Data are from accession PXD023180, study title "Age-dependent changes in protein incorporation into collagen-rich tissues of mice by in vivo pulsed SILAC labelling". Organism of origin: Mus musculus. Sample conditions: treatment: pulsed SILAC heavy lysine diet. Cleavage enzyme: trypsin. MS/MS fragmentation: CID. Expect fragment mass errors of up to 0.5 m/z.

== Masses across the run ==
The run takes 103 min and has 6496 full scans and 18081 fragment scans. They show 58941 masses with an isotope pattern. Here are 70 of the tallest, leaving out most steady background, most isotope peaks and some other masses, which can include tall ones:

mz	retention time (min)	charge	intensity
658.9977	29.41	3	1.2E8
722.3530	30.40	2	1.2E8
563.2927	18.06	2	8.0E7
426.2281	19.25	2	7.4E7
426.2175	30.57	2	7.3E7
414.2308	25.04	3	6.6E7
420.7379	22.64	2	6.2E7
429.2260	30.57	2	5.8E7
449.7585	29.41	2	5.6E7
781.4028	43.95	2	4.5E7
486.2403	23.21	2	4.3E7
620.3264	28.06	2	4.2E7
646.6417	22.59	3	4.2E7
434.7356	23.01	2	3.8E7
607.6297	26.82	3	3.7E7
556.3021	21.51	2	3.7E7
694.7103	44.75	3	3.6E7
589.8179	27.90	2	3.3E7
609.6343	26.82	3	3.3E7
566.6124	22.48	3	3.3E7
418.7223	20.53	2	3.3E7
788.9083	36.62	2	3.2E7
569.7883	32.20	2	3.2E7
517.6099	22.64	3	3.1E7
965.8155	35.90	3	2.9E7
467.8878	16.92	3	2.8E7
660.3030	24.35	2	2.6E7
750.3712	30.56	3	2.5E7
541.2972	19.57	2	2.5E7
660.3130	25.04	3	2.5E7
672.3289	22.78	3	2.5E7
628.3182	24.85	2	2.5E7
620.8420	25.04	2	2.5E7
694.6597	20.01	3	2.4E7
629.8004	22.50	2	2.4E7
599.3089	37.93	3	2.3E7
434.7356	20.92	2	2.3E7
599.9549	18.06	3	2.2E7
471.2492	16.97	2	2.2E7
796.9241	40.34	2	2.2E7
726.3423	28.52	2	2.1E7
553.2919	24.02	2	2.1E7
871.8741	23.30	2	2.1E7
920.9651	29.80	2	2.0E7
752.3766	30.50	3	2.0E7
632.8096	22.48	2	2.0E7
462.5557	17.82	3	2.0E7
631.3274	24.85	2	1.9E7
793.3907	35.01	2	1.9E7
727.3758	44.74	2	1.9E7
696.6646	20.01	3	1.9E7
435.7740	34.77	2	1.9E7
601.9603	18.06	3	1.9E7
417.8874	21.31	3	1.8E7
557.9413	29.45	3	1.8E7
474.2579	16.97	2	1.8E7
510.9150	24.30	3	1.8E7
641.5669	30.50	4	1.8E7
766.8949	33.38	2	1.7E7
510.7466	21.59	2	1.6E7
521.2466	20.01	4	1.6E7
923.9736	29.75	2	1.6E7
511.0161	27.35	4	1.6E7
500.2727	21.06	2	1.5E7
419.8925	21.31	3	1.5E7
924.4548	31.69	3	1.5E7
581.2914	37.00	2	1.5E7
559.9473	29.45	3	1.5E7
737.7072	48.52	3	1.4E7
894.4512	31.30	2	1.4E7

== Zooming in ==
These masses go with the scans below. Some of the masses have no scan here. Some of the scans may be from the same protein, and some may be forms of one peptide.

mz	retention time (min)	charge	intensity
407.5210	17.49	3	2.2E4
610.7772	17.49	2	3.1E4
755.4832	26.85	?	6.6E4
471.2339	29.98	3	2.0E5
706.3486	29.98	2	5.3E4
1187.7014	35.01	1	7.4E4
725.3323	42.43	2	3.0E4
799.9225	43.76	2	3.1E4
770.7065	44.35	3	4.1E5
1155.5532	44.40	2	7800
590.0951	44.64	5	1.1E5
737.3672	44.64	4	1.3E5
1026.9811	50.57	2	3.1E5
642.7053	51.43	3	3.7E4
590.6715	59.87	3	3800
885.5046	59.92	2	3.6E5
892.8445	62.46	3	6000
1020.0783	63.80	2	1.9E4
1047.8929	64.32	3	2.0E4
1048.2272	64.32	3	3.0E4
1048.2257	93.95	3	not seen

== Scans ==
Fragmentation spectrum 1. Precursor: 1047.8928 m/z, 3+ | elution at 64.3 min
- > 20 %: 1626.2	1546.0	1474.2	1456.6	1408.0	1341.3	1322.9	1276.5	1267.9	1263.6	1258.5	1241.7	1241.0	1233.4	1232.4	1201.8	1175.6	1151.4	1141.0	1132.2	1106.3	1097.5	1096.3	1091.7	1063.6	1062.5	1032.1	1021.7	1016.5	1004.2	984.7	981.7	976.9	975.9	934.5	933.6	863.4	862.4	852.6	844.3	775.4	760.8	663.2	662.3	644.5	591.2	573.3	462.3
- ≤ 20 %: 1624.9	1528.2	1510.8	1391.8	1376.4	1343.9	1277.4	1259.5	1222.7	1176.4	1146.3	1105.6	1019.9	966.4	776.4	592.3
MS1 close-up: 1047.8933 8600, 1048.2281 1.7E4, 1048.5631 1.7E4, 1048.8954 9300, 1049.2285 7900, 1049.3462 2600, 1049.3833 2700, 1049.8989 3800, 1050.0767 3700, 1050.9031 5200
Sequence: TVQGLEIELQSQLALKQSLEASLAETEGR [0.90]
Source protein: Keratin, type I cytoskeletal 10 (Krt10, P02535) (or a close relative)
Fragment ions:
mz,ion
462.3,y_4
573.3,y_5-H2O
591.2,y_5
592.3,y_5 M+1
662.3,y_6
663.2,y_6 M+1
775.4,y_7
862.4,y_8
863.4,y_8 M+1
933.6,y_9
934.5,y_9 M+1
1016.5,y_19^2
1062.5,y_10
1063.6,y_10 M+1
1096.3,b_20-H2O^2
1105.6,b_20^2
1141.0,b_21^2
1175.6,y_11
1241.0,b_23^2
1276.5,b_24^2
1510.8,b_14

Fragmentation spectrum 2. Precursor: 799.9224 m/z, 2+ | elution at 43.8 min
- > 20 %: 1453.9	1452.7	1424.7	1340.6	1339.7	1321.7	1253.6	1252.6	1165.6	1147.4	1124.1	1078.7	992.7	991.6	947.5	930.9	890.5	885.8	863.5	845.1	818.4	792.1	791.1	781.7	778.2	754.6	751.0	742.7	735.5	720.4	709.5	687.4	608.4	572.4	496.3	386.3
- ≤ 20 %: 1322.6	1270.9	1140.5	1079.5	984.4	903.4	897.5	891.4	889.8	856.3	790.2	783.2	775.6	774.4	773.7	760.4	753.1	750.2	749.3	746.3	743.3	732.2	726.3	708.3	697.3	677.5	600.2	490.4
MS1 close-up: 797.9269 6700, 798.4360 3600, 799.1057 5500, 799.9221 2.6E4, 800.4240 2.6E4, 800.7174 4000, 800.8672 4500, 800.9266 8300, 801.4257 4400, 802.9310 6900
Sequence: [Acetyl]-TTTIRQFTSSSSIK [0.99]
Source protein: Keratin, type I cytoskeletal 17 (Krt17, Q9QWL7) (or a close relative)
Fragment ions:
mz,ion
608.4,y_6
709.5,y_7
743.3,b_6
791.1,precursor-H2O^2
856.3,y_8
890.5,b_7
891.4,b_7 M+1
984.4,y_9
991.6,b_8
1078.7,b_9
1140.5,y_10
1165.6,b_10
1252.6,b_11
1321.7,b_12-H2O
1322.6,b_12-H2O M+1
1339.7,b_12
1340.6,b_12 M+1
1424.7,a_13
1452.7,b_13
1453.9,b_13 M+1

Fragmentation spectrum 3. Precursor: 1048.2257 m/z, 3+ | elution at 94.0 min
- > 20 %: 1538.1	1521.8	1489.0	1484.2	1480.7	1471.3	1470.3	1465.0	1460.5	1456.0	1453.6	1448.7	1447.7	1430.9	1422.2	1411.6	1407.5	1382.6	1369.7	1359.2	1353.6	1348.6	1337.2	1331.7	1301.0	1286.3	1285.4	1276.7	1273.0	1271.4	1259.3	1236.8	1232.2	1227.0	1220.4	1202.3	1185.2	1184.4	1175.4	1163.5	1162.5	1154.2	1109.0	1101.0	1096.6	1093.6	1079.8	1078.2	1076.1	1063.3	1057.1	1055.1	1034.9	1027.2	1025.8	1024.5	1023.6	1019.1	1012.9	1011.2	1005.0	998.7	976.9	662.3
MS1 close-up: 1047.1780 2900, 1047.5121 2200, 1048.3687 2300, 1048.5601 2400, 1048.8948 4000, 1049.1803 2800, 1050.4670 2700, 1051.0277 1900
Sequence: unassigned

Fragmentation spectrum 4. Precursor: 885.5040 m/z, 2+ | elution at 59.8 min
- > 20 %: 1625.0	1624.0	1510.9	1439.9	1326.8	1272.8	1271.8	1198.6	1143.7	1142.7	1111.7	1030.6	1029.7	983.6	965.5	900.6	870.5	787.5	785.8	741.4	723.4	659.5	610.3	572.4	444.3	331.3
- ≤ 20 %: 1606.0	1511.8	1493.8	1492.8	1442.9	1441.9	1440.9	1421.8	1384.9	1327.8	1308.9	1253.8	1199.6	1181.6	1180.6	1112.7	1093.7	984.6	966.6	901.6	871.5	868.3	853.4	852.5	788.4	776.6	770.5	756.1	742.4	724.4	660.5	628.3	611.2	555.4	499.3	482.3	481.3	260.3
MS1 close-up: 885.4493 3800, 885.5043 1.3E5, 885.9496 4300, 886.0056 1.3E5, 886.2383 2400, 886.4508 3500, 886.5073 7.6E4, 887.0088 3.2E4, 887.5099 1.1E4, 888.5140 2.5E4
Sequence: TVQGLEIELQSQLALK [0.99]
Source protein: Keratin, type I cytoskeletal 10 (Krt10, P02535) (or a close relative)
Fragment ions:
mz,ion
260.3,y_2
331.3,y_3
444.3,y_4
481.3,b_5-H2O
499.3,b_5
555.4,y_5-NH3
572.4,y_5
610.3,b_6-H2O
611.2,b_6-H2O M+1
628.3,b_6
659.5,y_6
660.5,y_6 M+1
723.4,b_7-H2O
741.4,b_7
742.4,b_7 M+1
770.5,y_7-NH3
776.6,y_14-H2O^2
785.8,y_14^2
787.5,y_7
788.4,y_7 M+1
852.5,b_8-H2O
870.5,b_8
871.5,b_8 M+1
900.6,y_8
901.6,y_8 M+1
965.5,b_9-H2O
983.6,b_9
984.6,b_9 M+1
1029.7,y_9
1030.6,y_9 M+1
1093.7,b_10-H2O
1111.7,b_10
1112.7,b_10 M+1
1142.7,y_10
1143.7,y_10 M+1
1180.6,b_11-H2O
1198.6,b_11
1199.6,b_11 M+1
1253.8,y_11-H2O
1271.8,y_11
1272.8,y_11 M+1
1326.8,b_12
1327.8,b_12 M+1
1384.9,y_12
1421.8,b_13-H2O
1439.9,b_13
1440.9,b_13 M+1
1441.9,y_13
1442.9,y_13 M+1
1492.8,b_14-H2O
1510.9,b_14
1511.8,b_14 M+1
1606.0,b_15-H2O
1624.0,b_15
1625.0,b_15 M+1

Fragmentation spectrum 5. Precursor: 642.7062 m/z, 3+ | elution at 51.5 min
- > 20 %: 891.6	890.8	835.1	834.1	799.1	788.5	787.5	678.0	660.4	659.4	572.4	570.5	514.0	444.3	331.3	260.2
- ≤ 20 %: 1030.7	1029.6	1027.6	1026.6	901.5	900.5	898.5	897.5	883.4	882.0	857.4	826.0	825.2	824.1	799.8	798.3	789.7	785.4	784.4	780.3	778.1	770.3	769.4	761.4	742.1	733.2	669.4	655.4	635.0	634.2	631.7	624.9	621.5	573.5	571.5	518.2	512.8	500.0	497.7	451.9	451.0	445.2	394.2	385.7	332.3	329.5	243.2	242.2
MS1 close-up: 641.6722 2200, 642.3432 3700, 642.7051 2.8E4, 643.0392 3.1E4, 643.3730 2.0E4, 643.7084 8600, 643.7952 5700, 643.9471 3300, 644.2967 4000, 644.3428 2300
Relative to scan 4, this peptide measures about 156.10 Da heavier. The peaks in common include that scan's y_2, y_3, y_4, y_5, y_6, y_7, y_8 and y_9. Shifted by that mass: that scan's b_5 to 655.4 (b_6 here), b_6 to 784.4 (b_7 here), b_7 to 897.5 (b_8 here), b_8 to 1026.6 (b_9 here).
Sequence: RTVQGLEIELQSQLALK [0.99]
Source protein: Keratin, type I cytoskeletal 10 (Krt10, P02535) (or a close relative)
Fragment ions:
mz,ion
242.2,y_2-H2O
243.2,b_4^2 or y_2-NH3
260.2,y_2
331.3,y_3
394.2,y_7^2
444.3,y_4
445.2,y_4 M+1
514.0,b_9^2
570.5,b_10^2
572.4,y_5
573.5,y_5 M+1
655.4,b_6
659.4,y_6
660.4,y_6 M+1
678.0,b_12^2
742.1,b_13^2
769.4,y_7-H2O
784.4,b_7
787.5,y_7
788.5,y_7 M+1
834.1,b_15^2
882.0,b_16-NH3^2 or b_16-H2O^2
890.8,b_16^2
897.5,b_8
900.5,y_8
901.5,y_8 M+1
1026.6,b_9
1027.6,b_9 M+1
1029.6,y_9
1030.7,y_9 M+1

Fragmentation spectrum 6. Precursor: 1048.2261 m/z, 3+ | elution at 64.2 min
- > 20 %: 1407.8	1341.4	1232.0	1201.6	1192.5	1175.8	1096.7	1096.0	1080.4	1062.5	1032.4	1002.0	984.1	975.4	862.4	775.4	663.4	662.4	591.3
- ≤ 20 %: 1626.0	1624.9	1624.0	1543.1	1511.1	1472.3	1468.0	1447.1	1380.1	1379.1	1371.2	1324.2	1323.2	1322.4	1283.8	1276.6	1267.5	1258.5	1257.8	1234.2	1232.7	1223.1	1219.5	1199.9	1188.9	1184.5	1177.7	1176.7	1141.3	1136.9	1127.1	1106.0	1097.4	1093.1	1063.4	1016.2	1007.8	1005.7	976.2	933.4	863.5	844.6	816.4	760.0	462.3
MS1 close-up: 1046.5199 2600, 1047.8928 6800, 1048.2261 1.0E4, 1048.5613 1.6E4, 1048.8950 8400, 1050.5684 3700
Sequence: TVQGLEIELQ[Deamidated]SQLALKQSLEASLAETEGR [0.45] / TVQGLEIELQSQLALKQSLEASLAETEGR at M+1 [0.30] / TVQGLEIELQSQ[Deamidated]LALKQSLEASLAETEGR [0.15]
Source protein: Keratin, type I cytoskeletal 10 (Krt10, P02535) (or a close relative)
Fragment ions for the leading candidate:
mz,ion
462.3,y_4
591.3,y_5
662.4,y_6
663.4,y_6 M+1
760.0,y_14^2
775.4,y_7
816.4,y_15^2
862.4,y_8
863.5,y_8 M+1
1016.2,y_19^2
1062.5,y_10
1063.4,y_10 M+1
1080.4,y_20^2
1096.7,b_20-H2O^2
1106.0,b_20^2
1141.3,b_21^2
1175.8,b_22-H2O^2 or y_11
1201.6,y_22^2
1258.5,y_23^2
1276.6,b_24^2
1341.4,b_25^2
1407.8,y_26^2

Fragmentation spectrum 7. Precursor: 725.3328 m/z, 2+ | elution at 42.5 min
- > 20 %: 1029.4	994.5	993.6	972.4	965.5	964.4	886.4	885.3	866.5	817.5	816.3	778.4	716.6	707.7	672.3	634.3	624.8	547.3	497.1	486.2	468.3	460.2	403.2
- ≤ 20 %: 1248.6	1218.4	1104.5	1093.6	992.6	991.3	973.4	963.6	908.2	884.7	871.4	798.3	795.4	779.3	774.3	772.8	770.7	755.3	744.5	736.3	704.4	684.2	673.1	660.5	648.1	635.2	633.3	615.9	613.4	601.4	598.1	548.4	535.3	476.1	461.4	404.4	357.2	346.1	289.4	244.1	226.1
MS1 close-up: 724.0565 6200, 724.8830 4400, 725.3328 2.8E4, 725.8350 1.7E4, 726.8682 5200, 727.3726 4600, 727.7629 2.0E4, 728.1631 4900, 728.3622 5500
Sequence: [Carbamyl]-SLLEGEGSSSGGGGGR [0.90]
Source protein: Keratin, type I cytoskeletal 10 (Krt10, P02535) (or a close relative)
Fragment ions:
mz,ion
226.1,b_2-H2O
244.1,b_2
346.1,y_4
357.2,b_3
403.2,y_5
404.4,y_5 M+1
460.2,y_6
468.3,b_4-H2O
486.2,b_4
547.3,y_7
548.4,y_7 M+1
634.3,y_8
635.2,y_8 M+1
660.5,y_15^2
672.3,b_6
716.6,precursor-H2O^2
778.4,y_10
779.3,y_10 M+1
798.3,b_8-H2O
816.3,b_8
817.5,b_8 M+1
964.4,y_12
972.4,b_10-H2O
973.4,b_10-H2O M+1
1029.4,b_11-H2O
1093.6,y_13
1104.5,b_12
1218.4,b_14

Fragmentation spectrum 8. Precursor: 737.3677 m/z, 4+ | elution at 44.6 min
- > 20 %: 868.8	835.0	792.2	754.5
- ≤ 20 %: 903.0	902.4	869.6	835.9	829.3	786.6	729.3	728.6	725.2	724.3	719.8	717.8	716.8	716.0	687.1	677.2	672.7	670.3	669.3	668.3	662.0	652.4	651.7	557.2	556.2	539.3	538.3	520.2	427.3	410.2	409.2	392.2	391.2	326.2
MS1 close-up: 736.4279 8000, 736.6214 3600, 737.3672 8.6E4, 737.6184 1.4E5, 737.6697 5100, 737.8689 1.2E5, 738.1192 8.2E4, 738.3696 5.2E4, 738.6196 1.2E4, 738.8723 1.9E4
Sequence: ELTTEIDSNIEQMSSHKSEITELRR [0.90]
Source protein: Keratin, type I cytoskeletal 10 (Krt10, P02535) (or a close relative)
Fragment ions:
mz,ion
326.2,b_3-H2O
669.3,b_6-H2O
670.3,b_6-H2O M+1
754.5,y_19^3
792.2,b_21^3 or y_20^3
835.0,y_21^3 or b_22^3
868.8,y_22^3
902.4,y_23^3

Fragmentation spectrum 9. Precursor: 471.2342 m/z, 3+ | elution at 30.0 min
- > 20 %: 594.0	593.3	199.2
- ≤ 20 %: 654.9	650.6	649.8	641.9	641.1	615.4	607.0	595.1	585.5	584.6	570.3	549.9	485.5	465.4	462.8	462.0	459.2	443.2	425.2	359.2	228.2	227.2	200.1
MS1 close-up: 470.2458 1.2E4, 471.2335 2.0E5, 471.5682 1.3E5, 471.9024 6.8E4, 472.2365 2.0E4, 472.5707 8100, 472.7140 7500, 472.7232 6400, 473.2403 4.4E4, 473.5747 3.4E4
Sequence: ILSEMRDQYEK [0.90]
Source protein: Keratin, type I cytoskeletal 17 (Krt17, Q9QWL7) (or a close relative)
Fragment ions:
mz,ion
199.2,a_2
227.2,b_2
465.4,precursor-H2O^3
485.5,y_7^2
593.3,y_9^2
641.1,y_10-H2O^2
649.8,y_10^2

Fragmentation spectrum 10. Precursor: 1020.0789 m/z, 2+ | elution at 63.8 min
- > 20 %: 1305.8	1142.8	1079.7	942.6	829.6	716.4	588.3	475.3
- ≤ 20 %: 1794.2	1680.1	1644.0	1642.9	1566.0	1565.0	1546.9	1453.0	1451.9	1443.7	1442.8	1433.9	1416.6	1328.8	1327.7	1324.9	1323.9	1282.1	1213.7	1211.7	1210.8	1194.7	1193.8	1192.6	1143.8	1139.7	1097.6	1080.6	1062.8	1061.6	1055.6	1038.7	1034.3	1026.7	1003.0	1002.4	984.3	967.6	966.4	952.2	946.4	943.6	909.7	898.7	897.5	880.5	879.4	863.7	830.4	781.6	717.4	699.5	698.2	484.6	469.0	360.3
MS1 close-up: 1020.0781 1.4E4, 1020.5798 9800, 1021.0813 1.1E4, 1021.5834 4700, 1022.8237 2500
Sequence: ILVATVDNASILLQIDNAR [0.99]
Source protein: Keratin, type I cytoskeletal 17 (Krt17, Q9QWL7) (or a close relative)
Fragment ions:
mz,ion
360.3,y_3
475.3,y_4
588.3,y_5
716.4,y_6
717.4,y_6 M+1
829.6,y_7
830.4,y_7 M+1
879.4,b_9-H2O
897.5,b_9
942.6,y_8
943.6,y_8 M+1
966.4,b_10-H2O
1038.7,y_9-NH3
1055.6,y_9
1079.7,b_11-H2O
1097.6,b_11
1142.8,y_10
1143.8,y_10 M+1
1192.6,b_12-H2O
1210.8,b_12
1211.7,b_12 M+1
1213.7,y_11
1305.8,b_13-H2O
1323.9,b_13
1327.7,y_12
1328.8,y_12 M+1
1433.9,b_14-H2O
1442.8,y_13
1443.7,y_13 M+1
1451.9,b_14
1453.0,b_14 M+1
1546.9,b_15-H2O
1565.0,b_15
1566.0,b_15 M+1
1642.9,y_15
1644.0,y_15 M+1
1680.1,b_16
1794.2,b_17

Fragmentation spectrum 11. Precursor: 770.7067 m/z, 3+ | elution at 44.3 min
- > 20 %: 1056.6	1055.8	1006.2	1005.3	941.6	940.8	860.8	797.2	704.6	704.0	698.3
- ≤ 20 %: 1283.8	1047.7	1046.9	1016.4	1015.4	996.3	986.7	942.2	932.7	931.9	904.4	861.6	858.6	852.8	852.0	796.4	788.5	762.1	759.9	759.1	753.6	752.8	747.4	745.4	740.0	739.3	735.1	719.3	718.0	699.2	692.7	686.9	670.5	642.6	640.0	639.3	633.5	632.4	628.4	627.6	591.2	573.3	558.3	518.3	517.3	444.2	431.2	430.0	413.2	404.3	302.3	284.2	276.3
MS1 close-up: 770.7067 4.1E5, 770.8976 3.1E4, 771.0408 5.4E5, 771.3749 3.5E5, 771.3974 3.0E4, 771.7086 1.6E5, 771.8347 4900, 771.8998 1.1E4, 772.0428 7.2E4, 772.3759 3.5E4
Sequence: AETEC[Carbamidomethyl]QNAEYQQLLDIKTR [0.99]
Source protein: Keratin, type I cytoskeletal 10 (Krt10, P02535) (or a close relative)
Fragment ions:
mz,ion
276.3,y_2
284.2,b_3-H2O
302.3,b_3
404.3,y_3
413.2,b_4-H2O
431.2,b_4
517.3,y_4 or b_9^2
591.2,b_5
627.6,y_15^3
632.4,y_5
633.5,y_5 M+1
639.3,y_10^2
704.0,y_11^2
719.3,b_6
739.3,y_12^2
745.4,y_6
796.4,y_13^2
858.6,y_7
860.8,y_14^2
904.4,b_8
940.8,y_15^2
986.7,y_8
1005.3,y_16^2
1055.8,y_17^2

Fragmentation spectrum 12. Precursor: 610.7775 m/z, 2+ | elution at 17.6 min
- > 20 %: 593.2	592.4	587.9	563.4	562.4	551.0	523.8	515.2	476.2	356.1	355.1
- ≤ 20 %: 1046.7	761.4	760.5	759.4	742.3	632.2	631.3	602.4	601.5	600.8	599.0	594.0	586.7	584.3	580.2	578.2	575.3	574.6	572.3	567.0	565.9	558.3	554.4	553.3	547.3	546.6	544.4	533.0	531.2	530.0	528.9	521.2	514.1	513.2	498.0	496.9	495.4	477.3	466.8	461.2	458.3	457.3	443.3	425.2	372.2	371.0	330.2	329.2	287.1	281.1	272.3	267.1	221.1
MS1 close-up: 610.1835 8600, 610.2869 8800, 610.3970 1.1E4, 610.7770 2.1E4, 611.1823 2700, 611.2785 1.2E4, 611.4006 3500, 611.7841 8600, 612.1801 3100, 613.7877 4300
Sequence: SSGGGDQ[Deamidated]SSKGPR [0.99]
Source protein: Keratin, type I cytoskeletal 10 (Krt10, P02535) (or a close relative)
Fragment ions:
mz,ion
272.3,y_2
329.2,y_3
443.3,b_6-H2O
457.3,y_4
461.2,b_6
523.8,y_11^2 or b_12^2
544.4,y_5
572.3,b_7-H2O
631.3,y_6
632.2,y_6 M+1
760.5,y_7
761.4,y_7 M+1

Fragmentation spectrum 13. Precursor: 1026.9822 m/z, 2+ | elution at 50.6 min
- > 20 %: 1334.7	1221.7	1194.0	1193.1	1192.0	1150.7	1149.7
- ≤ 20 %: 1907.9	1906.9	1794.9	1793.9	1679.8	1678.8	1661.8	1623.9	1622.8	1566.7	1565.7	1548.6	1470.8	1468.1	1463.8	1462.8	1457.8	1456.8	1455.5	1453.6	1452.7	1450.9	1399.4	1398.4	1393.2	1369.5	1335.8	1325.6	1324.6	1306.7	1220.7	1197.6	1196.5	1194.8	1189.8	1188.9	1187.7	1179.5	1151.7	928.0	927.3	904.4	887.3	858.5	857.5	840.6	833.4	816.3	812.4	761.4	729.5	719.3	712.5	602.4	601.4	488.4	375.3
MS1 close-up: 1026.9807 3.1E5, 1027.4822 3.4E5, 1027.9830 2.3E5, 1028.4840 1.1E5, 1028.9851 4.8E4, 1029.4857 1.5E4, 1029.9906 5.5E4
Compared with scan 11, this peptide measures about 257.15 Da lighter. The peaks in common include scan 11's b_6 and b_8. Shifted by that mass, divided by the ion's charge: scan 11's y_5 to 375.3 (y_3 here), y_6 to 488.4 (y_4 here), y_7 to 601.4 (y_5 here), y_8 to 729.5 (y_6 here), y_17^2 to 927.3 (y_15^2 here).
Sequence: AETEC[Carbamidomethyl]QNAEYQQLLDIK [0.99]
Source protein: Keratin, type I cytoskeletal 10 (Krt10, P02535) (or a close relative)
Fragment ions:
mz,ion
375.3,y_3
488.4,y_4
601.4,y_5
602.4,y_5 M+1
712.5,y_6-NH3
719.3,b_6
729.5,y_6
816.3,b_7-NH3
833.4,b_7
840.6,y_7-NH3
857.5,y_7
858.5,y_7 M+1
904.4,b_8
927.3,y_15^2
1149.7,y_9
1150.7,y_9 M+1
1179.5,b_10-NH3
1196.5,b_10
1197.6,b_10 M+1
1220.7,y_10
1306.7,b_11-H2O
1324.6,b_11
1325.6,b_11 M+1
1334.7,y_11
1335.8,y_11 M+1
1452.7,b_12
1453.6,b_12 M+1
1462.8,y_12
1463.8,y_12 M+1
1548.6,b_13-NH3
1565.7,b_13
1566.7,b_13 M+1
1622.8,y_13
1623.9,y_13 M+1
1661.8,b_14-NH3
1678.8,b_14
1679.8,b_14 M+1
1793.9,b_15
1794.9,b_15 M+1
1906.9,b_16
1907.9,b_16 M+1

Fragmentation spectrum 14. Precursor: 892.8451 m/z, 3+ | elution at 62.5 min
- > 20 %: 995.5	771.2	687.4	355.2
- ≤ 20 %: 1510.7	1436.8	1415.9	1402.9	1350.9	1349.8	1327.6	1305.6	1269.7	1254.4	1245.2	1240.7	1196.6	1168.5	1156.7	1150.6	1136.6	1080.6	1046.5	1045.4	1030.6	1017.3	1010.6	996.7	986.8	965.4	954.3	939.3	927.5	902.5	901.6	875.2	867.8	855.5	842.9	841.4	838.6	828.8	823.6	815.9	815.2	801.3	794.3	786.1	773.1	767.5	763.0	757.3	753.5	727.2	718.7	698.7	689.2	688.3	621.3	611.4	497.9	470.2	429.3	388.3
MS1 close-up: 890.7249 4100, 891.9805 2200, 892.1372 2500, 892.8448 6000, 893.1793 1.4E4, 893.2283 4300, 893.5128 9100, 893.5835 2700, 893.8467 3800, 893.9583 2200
Sequence: VKGTTTEPIPVIISPLETIPASLGSR [0.90]
Source protein: Interleukin-1 receptor type 2 (Il1r2, P27931)
Fragment ions:
mz,ion
470.2,b_5-NH3
621.3,y_12^2
687.4,y_7
688.3,y_7 M+1
718.7,b_14^2
767.5,b_15^2
815.2,b_16-H2O^2
901.6,y_9
902.5,y_9 M+1
927.5,b_9
939.3,b_18^2
986.8,b_19-H2O^2
995.5,b_19^2
1030.6,y_10
1045.4,y_20^2
1196.6,y_23^2
1240.7,y_12
1327.6,y_13
1349.8,b_13
1350.9,b_13 M+1
1436.8,b_14

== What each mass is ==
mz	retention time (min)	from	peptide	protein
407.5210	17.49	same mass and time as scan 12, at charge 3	SSGGGDQ[Deamidated]SSKGPR	Krt10 (or a close relative)
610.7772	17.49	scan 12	SSGGGDQ[Deamidated]SSKGPR	Krt10 (or a close relative)
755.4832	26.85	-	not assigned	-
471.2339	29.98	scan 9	ILSEMRDQYEK	Krt17 (or a close relative)
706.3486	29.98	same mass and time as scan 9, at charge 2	ILSEMRDQYEK	Krt17 (or a close relative)
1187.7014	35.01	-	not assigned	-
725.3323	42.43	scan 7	[Carbamyl]-SLLEGEGSSSGGGGGR	Krt10 (or a close relative)
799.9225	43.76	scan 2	[Acetyl]-TTTIRQFTSSSSIK	Krt17 (or a close relative)
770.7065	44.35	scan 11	AETEC[Carbamidomethyl]QNAEYQQLLDIKTR	Krt10 (or a close relative)
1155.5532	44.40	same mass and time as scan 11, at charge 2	AETEC[Carbamidomethyl]QNAEYQQLLDIKTR	Krt10 (or a close relative)
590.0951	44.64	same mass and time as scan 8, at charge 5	ELTTEIDSNIEQMSSHKSEITELRR	Krt10 (or a close relative)
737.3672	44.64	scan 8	ELTTEIDSNIEQMSSHKSEITELRR	Krt10 (or a close relative)
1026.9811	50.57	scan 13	AETEC[Carbamidomethyl]QNAEYQQLLDIK	Krt10 (or a close relative)
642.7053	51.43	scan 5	RTVQGLEIELQSQLALK	Krt10 (or a close relative)
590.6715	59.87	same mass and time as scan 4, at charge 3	TVQGLEIELQSQLALK	Krt10 (or a close relative)
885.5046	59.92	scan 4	TVQGLEIELQSQLALK	Krt10 (or a close relative)
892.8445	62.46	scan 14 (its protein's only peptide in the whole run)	VKGTTTEPIPVIISPLETIPASLGSR	Il1r2 (rests on one peptide)
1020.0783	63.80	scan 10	ILVATVDNASILLQIDNAR	Krt17 (or a close relative)
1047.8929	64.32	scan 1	TVQGLEIELQSQLALKQSLEASLAETEGR	Krt10 (or a close relative)
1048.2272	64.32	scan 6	TVQGLEIELQ[Deamidated]SQLALKQSLEASLAETEGR (modification uncertain)	Krt10 (or a close relative)
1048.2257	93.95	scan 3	not assigned	-

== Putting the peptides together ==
- Scans 1, 4, 5, 6, 7, 8, 11, 12 and 13: 8 peptides of Keratin, type I cytoskeletal 10 (Krt10, P02535). These scans cover residues 344-397, 421-439, 449-464 and 557-569 of its 570 residues.
- Scans 2, 9 and 10: 3 peptides of Keratin, type I cytoskeletal 17 (Krt17, Q9QWL7). These scans cover residues 2-15, 145-163 and 252-262 of its 433 residues.